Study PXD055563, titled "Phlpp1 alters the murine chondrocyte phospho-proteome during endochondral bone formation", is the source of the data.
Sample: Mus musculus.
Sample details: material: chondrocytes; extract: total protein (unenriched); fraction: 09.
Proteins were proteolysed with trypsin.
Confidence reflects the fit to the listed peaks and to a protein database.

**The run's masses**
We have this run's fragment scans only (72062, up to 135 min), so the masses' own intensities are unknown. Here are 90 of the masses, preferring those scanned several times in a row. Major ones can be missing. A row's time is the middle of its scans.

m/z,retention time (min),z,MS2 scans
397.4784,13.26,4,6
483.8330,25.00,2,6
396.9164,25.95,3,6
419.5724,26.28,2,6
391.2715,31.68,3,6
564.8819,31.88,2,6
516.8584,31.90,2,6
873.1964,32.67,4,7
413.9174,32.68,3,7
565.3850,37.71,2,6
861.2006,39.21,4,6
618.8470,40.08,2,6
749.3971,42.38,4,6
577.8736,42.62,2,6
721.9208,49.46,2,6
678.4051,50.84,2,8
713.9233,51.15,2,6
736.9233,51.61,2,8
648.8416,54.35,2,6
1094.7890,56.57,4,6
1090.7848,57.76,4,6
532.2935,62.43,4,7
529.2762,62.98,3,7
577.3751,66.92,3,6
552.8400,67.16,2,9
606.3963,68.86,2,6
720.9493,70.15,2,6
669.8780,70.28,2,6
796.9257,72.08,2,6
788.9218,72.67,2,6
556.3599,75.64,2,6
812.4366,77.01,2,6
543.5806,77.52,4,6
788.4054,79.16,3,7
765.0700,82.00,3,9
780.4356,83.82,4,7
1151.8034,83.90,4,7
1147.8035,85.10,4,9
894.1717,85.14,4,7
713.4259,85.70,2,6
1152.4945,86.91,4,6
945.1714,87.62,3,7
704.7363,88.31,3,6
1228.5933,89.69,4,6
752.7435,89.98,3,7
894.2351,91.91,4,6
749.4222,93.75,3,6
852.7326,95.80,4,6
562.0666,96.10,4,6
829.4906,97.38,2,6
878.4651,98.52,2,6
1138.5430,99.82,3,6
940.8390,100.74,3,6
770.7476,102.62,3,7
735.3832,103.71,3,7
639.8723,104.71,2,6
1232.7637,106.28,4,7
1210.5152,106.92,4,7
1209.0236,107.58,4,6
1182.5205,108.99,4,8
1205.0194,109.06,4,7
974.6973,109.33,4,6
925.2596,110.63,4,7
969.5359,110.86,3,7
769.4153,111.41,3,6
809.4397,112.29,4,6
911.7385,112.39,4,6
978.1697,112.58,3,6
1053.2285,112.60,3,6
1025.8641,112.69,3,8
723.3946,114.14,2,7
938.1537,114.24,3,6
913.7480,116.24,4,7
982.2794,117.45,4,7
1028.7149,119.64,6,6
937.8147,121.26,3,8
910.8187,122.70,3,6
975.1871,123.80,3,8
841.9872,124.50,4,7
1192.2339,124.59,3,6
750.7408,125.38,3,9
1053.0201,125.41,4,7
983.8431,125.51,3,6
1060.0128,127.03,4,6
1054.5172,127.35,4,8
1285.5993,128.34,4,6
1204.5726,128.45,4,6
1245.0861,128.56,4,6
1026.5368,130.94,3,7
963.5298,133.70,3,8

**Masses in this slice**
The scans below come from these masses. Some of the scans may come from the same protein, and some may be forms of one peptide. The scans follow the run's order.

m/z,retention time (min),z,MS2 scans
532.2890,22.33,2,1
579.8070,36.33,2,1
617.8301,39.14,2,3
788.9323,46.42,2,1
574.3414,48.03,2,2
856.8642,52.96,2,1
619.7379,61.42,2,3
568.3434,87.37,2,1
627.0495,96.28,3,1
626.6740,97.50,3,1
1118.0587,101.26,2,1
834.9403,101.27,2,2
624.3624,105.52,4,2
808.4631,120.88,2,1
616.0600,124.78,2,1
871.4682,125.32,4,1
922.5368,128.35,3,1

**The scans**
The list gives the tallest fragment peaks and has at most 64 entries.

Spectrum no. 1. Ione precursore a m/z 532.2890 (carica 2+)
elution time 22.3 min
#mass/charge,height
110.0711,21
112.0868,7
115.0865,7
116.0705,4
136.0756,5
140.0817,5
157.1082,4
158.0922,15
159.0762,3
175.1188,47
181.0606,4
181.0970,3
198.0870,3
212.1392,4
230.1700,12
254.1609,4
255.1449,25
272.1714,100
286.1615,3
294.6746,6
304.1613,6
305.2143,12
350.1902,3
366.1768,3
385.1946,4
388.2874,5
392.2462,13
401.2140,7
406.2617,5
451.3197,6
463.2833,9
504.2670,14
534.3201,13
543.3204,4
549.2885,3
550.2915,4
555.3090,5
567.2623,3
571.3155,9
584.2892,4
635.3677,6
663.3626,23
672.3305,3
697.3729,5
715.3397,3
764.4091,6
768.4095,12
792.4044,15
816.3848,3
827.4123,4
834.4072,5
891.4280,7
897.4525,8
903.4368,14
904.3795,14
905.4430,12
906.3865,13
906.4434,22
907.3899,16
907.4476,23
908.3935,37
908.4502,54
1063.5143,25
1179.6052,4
Matches: {"(tmtpro)-SAAEEPR": "very high, 99%"}
Assignments:
112.0868: imm(R-NH3)
157.1082: y1-H2O
158.0922: y1-NH3
175.1188: y1
254.1609: y2-H2O
255.1449: y2-NH3
272.1714: y2
305.2143: whole tag
392.2462: b1
401.2140: y3
463.2833: b2
534.3201: b3
635.3677: a4
663.3626: b4
672.3305: y6
764.4091: a5
792.4044: b5

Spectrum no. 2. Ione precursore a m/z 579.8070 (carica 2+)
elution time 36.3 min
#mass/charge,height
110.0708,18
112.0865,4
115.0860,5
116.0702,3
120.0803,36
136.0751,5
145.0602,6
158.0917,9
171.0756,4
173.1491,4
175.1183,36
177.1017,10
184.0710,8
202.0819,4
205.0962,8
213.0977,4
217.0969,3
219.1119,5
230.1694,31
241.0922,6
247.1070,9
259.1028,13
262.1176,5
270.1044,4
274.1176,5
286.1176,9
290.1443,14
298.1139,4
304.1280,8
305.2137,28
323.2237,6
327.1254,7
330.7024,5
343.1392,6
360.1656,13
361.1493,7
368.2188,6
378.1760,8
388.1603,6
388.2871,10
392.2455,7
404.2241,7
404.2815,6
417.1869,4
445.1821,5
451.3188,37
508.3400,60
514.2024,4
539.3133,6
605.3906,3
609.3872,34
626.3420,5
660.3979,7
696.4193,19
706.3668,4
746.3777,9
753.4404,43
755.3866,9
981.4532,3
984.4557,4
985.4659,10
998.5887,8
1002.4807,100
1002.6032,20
Matches: {"GSGGFGSTGK(tmtpro)": "very high, 99%"}
Assignments:
120.0803: imm(F)
145.0602: b2
184.0710: b3-H2O
202.0819: b3
241.0922: b4-H2O
259.1028: b4
262.1176: int. GGF
305.2137: whole tag
368.2188: y5-H2O²⁺
388.1603: b5-H2O
445.1821: b6-H2O
451.3188: y1
508.3400: y2
609.3872: y3
696.4193: y4
753.4404: y5

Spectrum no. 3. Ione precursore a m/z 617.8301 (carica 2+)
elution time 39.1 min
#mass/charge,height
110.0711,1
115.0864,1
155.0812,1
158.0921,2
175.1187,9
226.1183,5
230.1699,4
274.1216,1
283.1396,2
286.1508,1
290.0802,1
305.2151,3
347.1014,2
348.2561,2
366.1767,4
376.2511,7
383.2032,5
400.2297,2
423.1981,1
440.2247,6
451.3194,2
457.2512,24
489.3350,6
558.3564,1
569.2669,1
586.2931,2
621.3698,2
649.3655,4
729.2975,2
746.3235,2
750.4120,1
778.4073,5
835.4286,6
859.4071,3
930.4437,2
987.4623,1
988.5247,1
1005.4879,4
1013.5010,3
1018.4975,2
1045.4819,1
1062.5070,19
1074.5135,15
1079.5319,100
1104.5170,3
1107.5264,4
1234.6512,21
Matches: {"(tmtpro)-ALC(cam)EGPQR": "very high, 99%"}
Assignments:
158.0921: y1-NH3
175.1187: y1
283.1396: int. GPQ
286.1508: y2-NH3
305.2151: whole tag
347.1014: int. C(cam)EG
348.2561: a1
376.2511: b1
383.2032: y3-NH3
400.2297: y3
440.2247: y4-NH3
457.2512: y4
489.3350: b2
569.2669: y5-NH3
586.2931: y5
621.3698: a3
649.3655: b3
729.2975: y6-NH3
746.3235: y6
750.4120: a4
778.4073: b4
835.4286: b5
859.4071: y7
1234.6512: p

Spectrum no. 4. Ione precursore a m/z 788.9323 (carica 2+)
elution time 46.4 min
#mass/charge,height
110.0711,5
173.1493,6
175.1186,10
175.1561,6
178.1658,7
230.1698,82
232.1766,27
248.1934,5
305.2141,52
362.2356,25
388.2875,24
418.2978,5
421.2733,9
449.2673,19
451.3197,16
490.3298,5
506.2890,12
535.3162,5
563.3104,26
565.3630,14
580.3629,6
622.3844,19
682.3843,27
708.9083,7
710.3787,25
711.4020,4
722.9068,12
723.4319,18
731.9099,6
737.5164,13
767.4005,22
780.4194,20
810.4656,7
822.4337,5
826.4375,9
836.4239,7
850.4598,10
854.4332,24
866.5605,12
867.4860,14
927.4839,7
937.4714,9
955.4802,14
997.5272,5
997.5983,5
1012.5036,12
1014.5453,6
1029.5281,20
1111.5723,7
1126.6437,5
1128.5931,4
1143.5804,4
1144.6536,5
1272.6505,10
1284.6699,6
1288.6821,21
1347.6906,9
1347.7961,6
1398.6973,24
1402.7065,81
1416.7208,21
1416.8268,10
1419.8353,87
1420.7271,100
Matches: {"(tmtpro)-GSGGFGSTGK(tmtpro)N": "very high, 99%"}
Assignments:
305.2141: whole tag
362.2356: b1
421.2733: a2
449.2673: b2
506.2890: b3
535.3162: a4
563.3104: b4
565.3630: y2
622.3844: y3
682.3843: a5
710.3787: b5
722.9068: b10²⁺
723.4319: y4
767.4005: b6
780.4194: p-NH3²⁺
810.4656: y5
826.4375: a7
836.4239: b7-H2O
850.4598: y6-NH3
854.4332: b7
867.4860: y6
927.4839: a8
937.4714: b8-H2O
955.4802: b8
997.5272: y7-NH3
1012.5036: b9
1014.5453: y7
1111.5723: y9-NH3
1128.5931: y9

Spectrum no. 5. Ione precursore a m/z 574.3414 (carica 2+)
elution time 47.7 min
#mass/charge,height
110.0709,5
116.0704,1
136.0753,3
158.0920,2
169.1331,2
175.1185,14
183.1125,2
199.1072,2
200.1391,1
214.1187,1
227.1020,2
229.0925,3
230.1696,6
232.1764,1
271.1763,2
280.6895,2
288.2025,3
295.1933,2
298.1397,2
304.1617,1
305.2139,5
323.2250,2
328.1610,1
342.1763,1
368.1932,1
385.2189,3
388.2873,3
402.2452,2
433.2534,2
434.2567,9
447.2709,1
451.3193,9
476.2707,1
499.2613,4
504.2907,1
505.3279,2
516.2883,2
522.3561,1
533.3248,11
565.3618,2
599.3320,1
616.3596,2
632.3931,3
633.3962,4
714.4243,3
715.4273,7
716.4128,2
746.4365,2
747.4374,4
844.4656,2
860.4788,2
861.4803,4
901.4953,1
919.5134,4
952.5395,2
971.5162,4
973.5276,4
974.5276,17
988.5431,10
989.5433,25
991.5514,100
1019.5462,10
Matches: {"(tmtpro)-EVVNNIR": "very high, 99%"}
Assignments:
158.0920: y1-NH3
175.1185: y1
271.1763: y2-NH3
288.2025: y2
305.2139: whole tag
385.2189: y3-NH3
402.2452: y3
434.2567: b1
499.2613: y4-NH3
505.3279: a2
516.2883: y4
533.3248: b2
632.3931: b3
714.4243: y6
746.4365: b4
860.4788: b5

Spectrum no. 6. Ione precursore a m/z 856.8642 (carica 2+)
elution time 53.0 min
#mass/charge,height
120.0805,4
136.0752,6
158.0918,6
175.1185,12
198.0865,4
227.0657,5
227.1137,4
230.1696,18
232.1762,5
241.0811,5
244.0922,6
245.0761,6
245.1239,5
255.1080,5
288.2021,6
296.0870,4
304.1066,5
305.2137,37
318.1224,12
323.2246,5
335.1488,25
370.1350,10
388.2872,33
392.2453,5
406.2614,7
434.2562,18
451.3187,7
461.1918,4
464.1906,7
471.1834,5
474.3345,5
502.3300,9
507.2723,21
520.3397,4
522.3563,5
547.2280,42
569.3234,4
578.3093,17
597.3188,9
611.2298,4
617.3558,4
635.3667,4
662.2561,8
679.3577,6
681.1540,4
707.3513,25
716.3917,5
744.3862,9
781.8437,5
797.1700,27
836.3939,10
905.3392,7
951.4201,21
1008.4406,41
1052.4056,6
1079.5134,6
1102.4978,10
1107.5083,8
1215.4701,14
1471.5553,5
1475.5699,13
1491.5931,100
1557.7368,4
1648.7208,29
Matches: {"(tmtpro)-EYFNEDM(ox)EC(cam)R": "very high, 99%"}
Assignments:
120.0805: imm(F)
136.0752: imm(Y)
158.0918: y1-NH3
175.1185: y1
305.2137: whole tag
318.1224: y2-NH3
335.1488: y2
406.2614: a1
434.2562: b1
464.1906: y3
547.2280: y4-CH4SO
569.3234: a2
597.3188: b2
611.2298: y4
662.2561: y5-CH4SO
716.3917: a3
744.3862: b3
905.3392: y7-CH4SO
1052.4056: y8-CH4SO
1102.4978: b6
1215.4701: y9-CH4SO

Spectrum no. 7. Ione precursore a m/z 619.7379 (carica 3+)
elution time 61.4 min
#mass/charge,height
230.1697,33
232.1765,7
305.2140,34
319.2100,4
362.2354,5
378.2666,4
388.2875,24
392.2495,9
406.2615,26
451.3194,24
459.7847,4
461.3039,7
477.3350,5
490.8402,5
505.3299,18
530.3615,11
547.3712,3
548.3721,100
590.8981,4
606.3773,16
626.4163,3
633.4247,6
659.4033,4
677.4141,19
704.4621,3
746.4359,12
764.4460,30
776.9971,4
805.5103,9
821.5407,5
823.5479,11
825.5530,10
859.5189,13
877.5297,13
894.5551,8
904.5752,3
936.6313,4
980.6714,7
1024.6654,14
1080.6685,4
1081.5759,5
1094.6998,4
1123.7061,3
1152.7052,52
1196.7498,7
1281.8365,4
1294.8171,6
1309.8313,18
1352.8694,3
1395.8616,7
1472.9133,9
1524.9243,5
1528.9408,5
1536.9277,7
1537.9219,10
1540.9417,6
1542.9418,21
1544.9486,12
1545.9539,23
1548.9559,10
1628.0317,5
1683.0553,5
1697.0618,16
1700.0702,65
Matches: {"(tmtpro)-TVTASIK(tmtpro)PK(tmtpro)": "very high, 99%"}
Assignments:
305.2140: whole tag
378.2666: a1
406.2615: b1
451.3194: y1
477.3350: a2
490.8402: y3²⁺
505.3299: b2
530.3615: y2-H2O
548.3721: y2
590.8981: y5²⁺
606.3773: b3
626.4163: y6²⁺
633.4247: int. SIK(tmtpro)
659.4033: b4-H2O
677.4141: b4
704.4621: int. ASIK(tmtpro)
746.4359: b5-H2O
764.4460: b5
859.5189: b6-H2O
877.5297: b6
980.6714: y3
1281.8365: a7
1309.8313: b7
1352.8694: y7

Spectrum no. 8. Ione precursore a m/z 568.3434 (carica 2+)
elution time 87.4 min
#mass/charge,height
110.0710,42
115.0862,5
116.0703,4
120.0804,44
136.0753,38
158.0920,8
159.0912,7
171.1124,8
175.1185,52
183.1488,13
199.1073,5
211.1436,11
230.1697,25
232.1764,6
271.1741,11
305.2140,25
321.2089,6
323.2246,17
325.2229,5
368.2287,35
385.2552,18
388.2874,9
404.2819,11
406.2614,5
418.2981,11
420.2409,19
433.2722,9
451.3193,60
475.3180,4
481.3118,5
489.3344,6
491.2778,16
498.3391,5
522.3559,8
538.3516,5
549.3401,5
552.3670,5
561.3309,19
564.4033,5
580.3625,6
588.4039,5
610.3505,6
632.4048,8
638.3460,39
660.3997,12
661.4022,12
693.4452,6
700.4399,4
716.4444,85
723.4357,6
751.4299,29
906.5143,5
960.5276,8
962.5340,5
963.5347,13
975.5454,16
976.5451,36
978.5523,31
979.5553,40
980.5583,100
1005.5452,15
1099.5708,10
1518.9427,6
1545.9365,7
Matches: {"(tmtpro)-DAFLPLR": "very high, 99%"}
Assignments:
120.0804: imm(F)
158.0920: y1-NH3
175.1185: y1
271.1741: y2-NH3
305.2140: whole tag
368.2287: y3-NH3
385.2552: y3
420.2409: b1
481.3118: y4-NH3
491.2778: b2
498.3391: y4
610.3505: a3
638.3460: b3
716.4444: y6
723.4357: a4
751.4299: b4

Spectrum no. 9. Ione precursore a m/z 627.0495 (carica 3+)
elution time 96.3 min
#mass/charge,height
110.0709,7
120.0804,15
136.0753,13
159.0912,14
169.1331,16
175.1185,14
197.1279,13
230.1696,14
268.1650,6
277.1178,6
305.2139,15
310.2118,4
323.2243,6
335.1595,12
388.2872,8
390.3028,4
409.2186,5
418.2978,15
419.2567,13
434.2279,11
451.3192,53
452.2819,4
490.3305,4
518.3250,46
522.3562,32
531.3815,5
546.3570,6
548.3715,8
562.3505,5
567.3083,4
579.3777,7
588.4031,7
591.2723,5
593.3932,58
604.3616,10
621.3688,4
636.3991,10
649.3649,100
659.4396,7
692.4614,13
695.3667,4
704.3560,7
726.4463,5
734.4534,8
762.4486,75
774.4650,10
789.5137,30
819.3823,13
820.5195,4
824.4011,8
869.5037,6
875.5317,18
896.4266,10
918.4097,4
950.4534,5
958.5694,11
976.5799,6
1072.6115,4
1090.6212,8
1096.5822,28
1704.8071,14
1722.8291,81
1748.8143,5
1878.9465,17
Matches: {"(tmtpro)-NVMILTNPVAAK(tmtpro)": "very high, 99%"}
Assignments:
169.1331: int. PV-CO
197.1279: int. PV
268.1650: int. PVA
305.2139: whole tag
419.2567: b1
451.3192: y1
452.2819: y6²⁺
490.3305: a2
518.3250: b2
522.3562: y2
593.3932: y3
621.3688: p-NH3³⁺
649.3649: b3
692.4614: y4
734.4534: a4
762.4486: b4
789.5137: y5
875.5317: b5
958.5694: b6-H2O
976.5799: b6
1072.6115: b7-H2O
1090.6212: b7

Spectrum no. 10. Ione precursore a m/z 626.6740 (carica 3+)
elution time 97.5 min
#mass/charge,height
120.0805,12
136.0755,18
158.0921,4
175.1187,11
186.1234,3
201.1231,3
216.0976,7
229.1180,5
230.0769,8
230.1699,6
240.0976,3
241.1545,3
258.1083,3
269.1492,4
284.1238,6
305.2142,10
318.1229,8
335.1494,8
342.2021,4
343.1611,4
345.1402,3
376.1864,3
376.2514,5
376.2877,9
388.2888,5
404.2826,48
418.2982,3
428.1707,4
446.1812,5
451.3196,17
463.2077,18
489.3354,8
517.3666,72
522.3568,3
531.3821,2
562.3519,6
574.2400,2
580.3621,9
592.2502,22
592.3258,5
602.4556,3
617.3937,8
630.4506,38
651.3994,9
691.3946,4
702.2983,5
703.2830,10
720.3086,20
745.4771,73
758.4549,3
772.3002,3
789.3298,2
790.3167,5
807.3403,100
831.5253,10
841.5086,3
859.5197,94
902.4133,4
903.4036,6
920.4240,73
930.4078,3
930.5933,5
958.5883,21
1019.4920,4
Matches: {"(tmtpro)-VLLDNVLSQEQC(cam)R": "very high, 99%"}
Assignments:
158.0921: y1-NH3
175.1187: y1
201.1231: int. LS
216.0976: int. SQ
229.1180: int. LD
230.0769: int. DN
240.0976: int. QE-H2O
258.1083: int. QE
305.2142: whole tag
318.1229: y2-NH3
335.1494: y2
342.2021: int. LLD
343.1611: int. LDN
345.1402: int. SQE
376.2877: a1
404.2826: b1
446.1812: y3-NH3
463.2077: y3
517.3666: b2
574.2400: y4-H2O
592.2502: y4
602.4556: a3
630.4506: b3
702.2983: y5-H2O
703.2830: y5-NH3
720.3086: y5
745.4771: b4
789.3298: y6-H2O
790.3167: y6-NH3
807.3403: y6
831.5253: a5
841.5086: b5-H2O
859.5197: b5
902.4133: y7-H2O
903.4036: y7-NH3
920.4240: y7
930.5933: a6
958.5883: b6
1019.4920: y8

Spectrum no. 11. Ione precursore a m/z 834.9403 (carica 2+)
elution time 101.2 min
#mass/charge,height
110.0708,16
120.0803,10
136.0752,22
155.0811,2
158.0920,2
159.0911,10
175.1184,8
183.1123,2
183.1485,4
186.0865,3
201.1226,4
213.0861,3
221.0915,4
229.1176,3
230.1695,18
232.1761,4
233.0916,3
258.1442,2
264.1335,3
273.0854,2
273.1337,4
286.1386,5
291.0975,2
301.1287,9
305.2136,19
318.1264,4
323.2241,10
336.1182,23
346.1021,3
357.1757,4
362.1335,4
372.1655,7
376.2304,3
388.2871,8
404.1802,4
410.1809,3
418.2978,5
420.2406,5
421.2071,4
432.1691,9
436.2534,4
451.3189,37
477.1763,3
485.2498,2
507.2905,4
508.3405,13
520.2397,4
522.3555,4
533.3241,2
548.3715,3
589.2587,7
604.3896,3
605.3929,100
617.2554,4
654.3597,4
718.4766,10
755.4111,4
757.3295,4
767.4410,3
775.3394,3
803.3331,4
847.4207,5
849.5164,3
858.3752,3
Matches: {"YGDLANWMIPGK(tmtpro)": "very high, 99%"}
Assignments:
136.0752: imm(Y)
155.0811: int. PG
158.0920: int. AN-CO
159.0911: imm(W)
186.0865: int. AN
201.1226: int. DL-CO
221.0915: b2
229.1176: int. DL
273.1337: int. NW-CO
286.1386: int. GDL
301.1287: int. NW
305.2136: whole tag
318.1264: int. WM
336.1182: b3
357.1757: int. GDLA
372.1655: int. ANW
432.1691: int. NWM
451.3189: y1
485.2498: int. LANW
508.3405: y2
520.2397: b5
605.3929: y3
617.2554: b6-NH3
718.4766: y4
803.3331: b7-NH3
849.5164: y5

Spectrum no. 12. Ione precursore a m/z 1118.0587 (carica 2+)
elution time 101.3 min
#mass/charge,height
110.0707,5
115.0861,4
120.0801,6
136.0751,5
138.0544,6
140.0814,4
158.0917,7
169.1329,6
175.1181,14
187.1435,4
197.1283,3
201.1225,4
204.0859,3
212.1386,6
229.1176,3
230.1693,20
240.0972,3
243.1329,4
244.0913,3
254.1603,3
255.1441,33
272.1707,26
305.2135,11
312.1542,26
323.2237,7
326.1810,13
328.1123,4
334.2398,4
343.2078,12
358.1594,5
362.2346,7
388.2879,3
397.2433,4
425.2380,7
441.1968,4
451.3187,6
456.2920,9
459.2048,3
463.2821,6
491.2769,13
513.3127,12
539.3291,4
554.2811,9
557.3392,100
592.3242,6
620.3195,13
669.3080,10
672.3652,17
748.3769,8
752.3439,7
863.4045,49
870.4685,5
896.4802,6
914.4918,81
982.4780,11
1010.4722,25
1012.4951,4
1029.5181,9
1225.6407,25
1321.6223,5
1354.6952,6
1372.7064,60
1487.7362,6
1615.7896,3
Matches: {"(tmtpro)-GEEQDFPVDLEDTIAPR": "very high, 99%"}
Assignments:
120.0801: imm(F)
158.0917: y1-NH3
169.1329: int. PV-CO
175.1181: y1
197.1283: int. PV
201.1225: int. DL-CO
229.1176: int. DL
243.1329: int. LE
244.0913: int. QD
254.1603: y2-H2O
255.1441: y2-NH3
272.1707: y2
305.2135: whole tag
312.1542: int. PVD
326.1810: y3-NH3
334.2398: a1
343.2078: y3
358.1594: int. DLE
362.2346: b1
425.2380: int. PVDL
456.2920: y4
459.2048: int. LEDT
463.2821: a2
491.2769: b2
539.3291: y5-H2O
554.2811: int. PVDLE
557.3392: y5
592.3242: a3
620.3195: b3
669.3080: int. PVDLED
672.3652: y6
748.3769: b4
863.4045: b5
896.4802: y8-H2O
914.4918: y8
982.4780: a6
1010.4722: b6
1012.4951: y9-NH3
1029.5181: y9
1225.6407: y11
1321.6223: b9
1354.6952: y12-H2O
1372.7064: y12
1487.7362: y13
1615.7896: y14

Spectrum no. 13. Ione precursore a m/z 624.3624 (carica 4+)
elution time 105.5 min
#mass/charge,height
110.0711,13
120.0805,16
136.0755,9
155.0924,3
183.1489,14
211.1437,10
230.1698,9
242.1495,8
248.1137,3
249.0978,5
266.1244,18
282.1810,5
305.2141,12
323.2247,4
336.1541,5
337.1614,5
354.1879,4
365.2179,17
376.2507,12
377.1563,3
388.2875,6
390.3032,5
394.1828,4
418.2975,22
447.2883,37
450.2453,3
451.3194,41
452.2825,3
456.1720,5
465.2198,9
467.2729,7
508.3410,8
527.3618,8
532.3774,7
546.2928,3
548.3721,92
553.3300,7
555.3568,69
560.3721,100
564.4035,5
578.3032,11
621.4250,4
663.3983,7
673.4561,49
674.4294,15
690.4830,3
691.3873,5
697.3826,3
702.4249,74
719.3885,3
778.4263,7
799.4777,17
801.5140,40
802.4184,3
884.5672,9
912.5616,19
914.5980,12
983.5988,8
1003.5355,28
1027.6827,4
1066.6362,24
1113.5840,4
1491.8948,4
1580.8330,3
Matches: {"(tmtpro)-AALLQLLAQHQPQDDPK(tmtpro)": "very high, 99%"}
Assignments:
110.0711: imm(H)
242.1495: int. LQ
266.1244: int. QH
305.2141: whole tag
337.1614: int. AQH
376.2507: b1
394.1828: int. QHQ
447.2883: b2
450.2453: int. LAQH
451.3194: y1
456.1720: int. PQDD
465.2198: int. AQHQ
532.3774: a3
548.3721: y2
560.3721: b3
663.3983: y3
673.4561: b4
778.4263: y4
801.5140: b5
914.5980: b6
1003.5355: y6
1027.6827: b7
1113.5840: y7-H2O
1491.8948: b11
1580.8330: y11

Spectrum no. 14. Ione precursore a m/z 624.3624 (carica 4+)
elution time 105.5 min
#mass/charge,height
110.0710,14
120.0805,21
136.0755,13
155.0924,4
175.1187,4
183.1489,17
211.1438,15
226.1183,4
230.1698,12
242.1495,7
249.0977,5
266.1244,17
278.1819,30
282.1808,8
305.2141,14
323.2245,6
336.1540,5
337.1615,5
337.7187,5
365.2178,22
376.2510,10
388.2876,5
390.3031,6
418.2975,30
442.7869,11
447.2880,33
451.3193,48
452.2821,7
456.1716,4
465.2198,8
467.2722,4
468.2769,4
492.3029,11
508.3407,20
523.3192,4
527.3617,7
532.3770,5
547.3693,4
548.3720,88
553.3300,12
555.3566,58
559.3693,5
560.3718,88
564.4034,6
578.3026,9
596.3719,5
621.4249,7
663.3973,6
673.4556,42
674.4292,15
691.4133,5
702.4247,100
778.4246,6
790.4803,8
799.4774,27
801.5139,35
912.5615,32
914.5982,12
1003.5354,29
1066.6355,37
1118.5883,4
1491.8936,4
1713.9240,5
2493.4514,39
The same precursor as scan 13 and at about the same time. Recurring here: that scan's b5, b6, b11, y1, y2, y3, y4 and y6.
Matches: {"(tmtpro)-AALLQLLAQHQPQDDPK(tmtpro)": "very high, 99%"}
Assignments:
110.0710: imm(H)
305.2141: whole tag
337.1615: int. AQH
376.2510: b1
447.2880: b2
451.3193: y1
456.1716: int. PQDD
465.2198: int. AQHQ
532.3770: a3
548.3720: y2
560.3718: b3
663.3973: y3
673.4556: b4
778.4246: y4
801.5139: b5
914.5982: b6
1003.5354: y6
1491.8936: b11

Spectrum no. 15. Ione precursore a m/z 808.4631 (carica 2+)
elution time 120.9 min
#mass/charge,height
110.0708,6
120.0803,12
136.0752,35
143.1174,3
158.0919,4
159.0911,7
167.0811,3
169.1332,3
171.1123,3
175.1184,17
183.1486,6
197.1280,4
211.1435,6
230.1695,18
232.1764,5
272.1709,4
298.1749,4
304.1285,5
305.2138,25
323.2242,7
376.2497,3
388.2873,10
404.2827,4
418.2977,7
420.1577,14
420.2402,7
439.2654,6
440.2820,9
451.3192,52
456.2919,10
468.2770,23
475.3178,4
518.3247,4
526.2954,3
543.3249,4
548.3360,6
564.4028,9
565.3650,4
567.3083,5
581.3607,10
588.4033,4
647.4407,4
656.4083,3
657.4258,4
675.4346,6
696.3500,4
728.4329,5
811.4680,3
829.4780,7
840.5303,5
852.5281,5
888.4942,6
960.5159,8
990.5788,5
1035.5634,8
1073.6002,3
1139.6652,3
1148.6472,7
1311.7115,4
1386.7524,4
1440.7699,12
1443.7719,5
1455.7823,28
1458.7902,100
Matches: {"(tmtpro)-YIFTMLSPLAR": "very high, 99%"}
Assignments:
120.0803: imm(F)
136.0752: imm(Y)
158.0919: y1-NH3
175.1184: y1
298.1749: int. LSP
305.2138: whole tag
439.2654: y4-NH3
440.2820: a1
456.2919: y4
468.2770: b1
526.2954: y5-NH3
543.3249: y5
581.3607: b2
656.4083: y6
728.4329: b3
811.4680: b4-H2O
829.4780: b4
888.4942: y8
960.5159: b5
1035.5634: y9
1073.6002: b6
1148.6472: y10

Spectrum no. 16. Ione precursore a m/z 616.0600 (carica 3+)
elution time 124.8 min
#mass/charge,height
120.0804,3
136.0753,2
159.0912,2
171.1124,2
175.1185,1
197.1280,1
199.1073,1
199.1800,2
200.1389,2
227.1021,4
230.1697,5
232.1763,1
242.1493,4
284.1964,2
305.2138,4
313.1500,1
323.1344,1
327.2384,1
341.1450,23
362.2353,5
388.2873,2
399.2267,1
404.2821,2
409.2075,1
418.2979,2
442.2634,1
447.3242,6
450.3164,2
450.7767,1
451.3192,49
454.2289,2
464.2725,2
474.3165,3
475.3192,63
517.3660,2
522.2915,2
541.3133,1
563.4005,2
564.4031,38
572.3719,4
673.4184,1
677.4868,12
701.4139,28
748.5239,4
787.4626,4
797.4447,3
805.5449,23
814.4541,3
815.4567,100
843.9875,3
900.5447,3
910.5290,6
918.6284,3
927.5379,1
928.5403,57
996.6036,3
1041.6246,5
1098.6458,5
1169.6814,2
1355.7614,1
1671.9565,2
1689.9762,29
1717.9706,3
Matches: {"(tmtpro)-GIPENLIGALLK(tmtpro)": "very high, 99%"}
Assignments:
171.1124: int. IG
199.1073: int. PE-CO
227.1021: int. PE
242.1493: int. IGA
284.1964: int. LIG
305.2138: whole tag
323.1344: int. PEN-H2O
341.1450: int. PEN
362.2353: b1
447.3242: a2
451.3192: y1
454.2289: int. IPEN
475.3192: b2
564.4031: y2
572.3719: b3
673.4184: a4
677.4868: y3
701.4139: b4
748.5239: y4
787.4626: a5
797.4447: b5-H2O
805.5449: y5
815.4567: b5
900.5447: a6
910.5290: b6-H2O
918.6284: y6
928.5403: b6
1041.6246: b7
1098.6458: b8
1169.6814: b9

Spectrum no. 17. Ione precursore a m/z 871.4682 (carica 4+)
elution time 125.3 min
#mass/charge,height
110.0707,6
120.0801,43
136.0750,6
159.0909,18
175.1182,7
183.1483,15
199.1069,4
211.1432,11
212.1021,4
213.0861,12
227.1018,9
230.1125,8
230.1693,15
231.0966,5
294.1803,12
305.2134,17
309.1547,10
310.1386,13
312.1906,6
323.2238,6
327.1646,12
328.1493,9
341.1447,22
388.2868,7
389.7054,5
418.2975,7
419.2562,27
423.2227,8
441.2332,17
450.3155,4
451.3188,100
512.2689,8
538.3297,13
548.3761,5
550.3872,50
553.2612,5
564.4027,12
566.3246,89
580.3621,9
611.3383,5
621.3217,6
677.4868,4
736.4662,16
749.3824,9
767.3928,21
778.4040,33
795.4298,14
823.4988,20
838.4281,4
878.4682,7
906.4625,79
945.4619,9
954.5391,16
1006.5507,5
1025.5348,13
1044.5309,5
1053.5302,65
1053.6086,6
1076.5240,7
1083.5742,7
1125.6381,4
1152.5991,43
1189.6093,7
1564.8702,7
Matches: {"(tmtpro)-NFPDQFVPITEPTQPETIAVMSWVK(tmtpro)": "very high, 99%"}
Assignments:
120.0801: imm(F)
159.0909: imm(W)
183.1483: int. PI-CO
199.1069: int. PT
211.1432: int. PI
212.1021: int. TQ-H2O
213.0861: int. PD
227.1018: int. EP
230.1125: int. TQ
231.0966: int. TE
294.1803: int. PIT-H2O
305.2134: whole tag
309.1547: int. PTQ-H2O
310.1386: int. TEP-H2O
312.1906: int. PIT
327.1646: int. PTQ
328.1493: int. TEP
341.1447: int. PDQ
419.2562: b1
441.2332: int. PITE
451.3188: y1
512.2689: int. PETIA
538.3297: a2
550.3872: y2
553.2612: int. PTQPE
566.3246: b2
611.3383: int. PETIAV
736.4662: y3
778.4040: b4
823.4988: y4
878.4682: a5
906.4625: b5
954.5391: y5
1025.5348: a6
1053.5302: b6
1053.6086: y6
1152.5991: b7
1564.8702: y11

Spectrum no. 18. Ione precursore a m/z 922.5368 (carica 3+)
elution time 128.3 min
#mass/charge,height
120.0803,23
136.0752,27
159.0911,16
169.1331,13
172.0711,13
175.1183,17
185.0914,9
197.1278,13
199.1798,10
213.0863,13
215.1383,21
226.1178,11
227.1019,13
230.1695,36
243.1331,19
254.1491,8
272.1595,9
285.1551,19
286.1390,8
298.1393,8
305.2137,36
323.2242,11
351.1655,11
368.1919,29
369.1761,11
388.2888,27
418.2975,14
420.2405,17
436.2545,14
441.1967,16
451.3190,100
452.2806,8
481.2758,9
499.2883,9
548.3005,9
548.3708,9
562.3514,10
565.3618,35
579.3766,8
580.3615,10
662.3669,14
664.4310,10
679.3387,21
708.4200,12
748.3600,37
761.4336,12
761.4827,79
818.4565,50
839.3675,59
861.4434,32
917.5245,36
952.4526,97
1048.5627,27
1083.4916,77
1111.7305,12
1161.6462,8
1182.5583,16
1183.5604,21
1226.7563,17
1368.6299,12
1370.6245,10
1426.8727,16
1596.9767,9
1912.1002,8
Matches: {"NGLTLIELWEGLTVDDIK(tmtpro)K(tmtpro)": "very high, 99%"}
Assignments:
159.0911: imm(W)
172.0711: b2
254.1491: int. GLT-H2O
272.1595: int. GLT
285.1551: b3
305.2137: whole tag
368.1919: b4-H2O
369.1761: b4-NH3
451.3190: y1
481.2758: b5-H2O
499.2883: b5
761.4827: y8-H2O²⁺
1111.7305: y4
1226.7563: y5
1426.8727: y7
1596.9767: y9
1912.1002: y11

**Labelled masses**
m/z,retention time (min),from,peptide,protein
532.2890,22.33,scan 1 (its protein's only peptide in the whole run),(tmtpro)-SAAEEPR,Aff4 (rests on one peptide)
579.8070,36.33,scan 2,GSGGFGSTGK(tmtpro),Dut
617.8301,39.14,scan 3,(tmtpro)-ALC(cam)EGPQR,P3h2
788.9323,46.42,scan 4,(tmtpro)-GSGGFGSTGK(tmtpro)N,Dut
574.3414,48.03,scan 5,(tmtpro)-EVVNNIR,Top2a
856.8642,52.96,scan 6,(tmtpro)-EYFNEDM(ox)EC(cam)R,P3h2
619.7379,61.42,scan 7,(tmtpro)-TVTASIK(tmtpro)PK(tmtpro),P3h2
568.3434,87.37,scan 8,(tmtpro)-DAFLPLR,Pold1
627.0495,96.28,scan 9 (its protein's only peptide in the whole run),(tmtpro)-NVMILTNPVAAK(tmtpro),Tes (rests on one peptide)
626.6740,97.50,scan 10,(tmtpro)-VLLDNVLSQEQC(cam)R,P3h2
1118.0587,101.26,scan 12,(tmtpro)-GEEQDFPVDLEDTIAPR,Top2a
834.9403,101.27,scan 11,YGDLANWMIPGK(tmtpro),Oxct1
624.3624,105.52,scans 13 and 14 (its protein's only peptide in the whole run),(tmtpro)-AALLQLLAQHQPQDDPK(tmtpro),Cdk13 (rests on one peptide)
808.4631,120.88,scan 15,(tmtpro)-YIFTMLSPLAR,Top2a
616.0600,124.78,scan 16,(tmtpro)-GIPENLIGALLK(tmtpro),Oxct1
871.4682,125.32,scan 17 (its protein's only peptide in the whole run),(tmtpro)-NFPDQFVPITEPTQPETIAVMSWVK(tmtpro),Cpd (rests on one peptide)
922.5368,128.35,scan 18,NGLTLIELWEGLTVDDIK(tmtpro)K(tmtpro),Oxct1

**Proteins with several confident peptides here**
- Scans 2 and 4: 2 peptides of Deoxyuridine 5'-triphosphate nucleotidohydrolase (Dut, Q9CQ43). These scans cover residues 152-162 of its 162 residues.
- Scans 3, 6, 7 and 10: 4 peptides of Prolyl 3-hydroxylase 2 (P3h2, Q8CG71). These scans cover residues 234-251, 460-472 and 624-632 of its 703 residues.
- Scans 5, 12 and 15: 3 peptides of DNA topoisomerase 2-alpha (Top2a, Q01320). These scans cover residues 804-814, 870-876 and 1489-1505 of its 1528 residues.
- Scans 11, 16 and 18: 3 peptides of Succinyl-CoA:3-ketoacid coenzyme A transferase 1, mitochondrial (Oxct1, Q9D0K2). These scans cover residues 68-79, 407-418 and 482-500 of its 520 residues.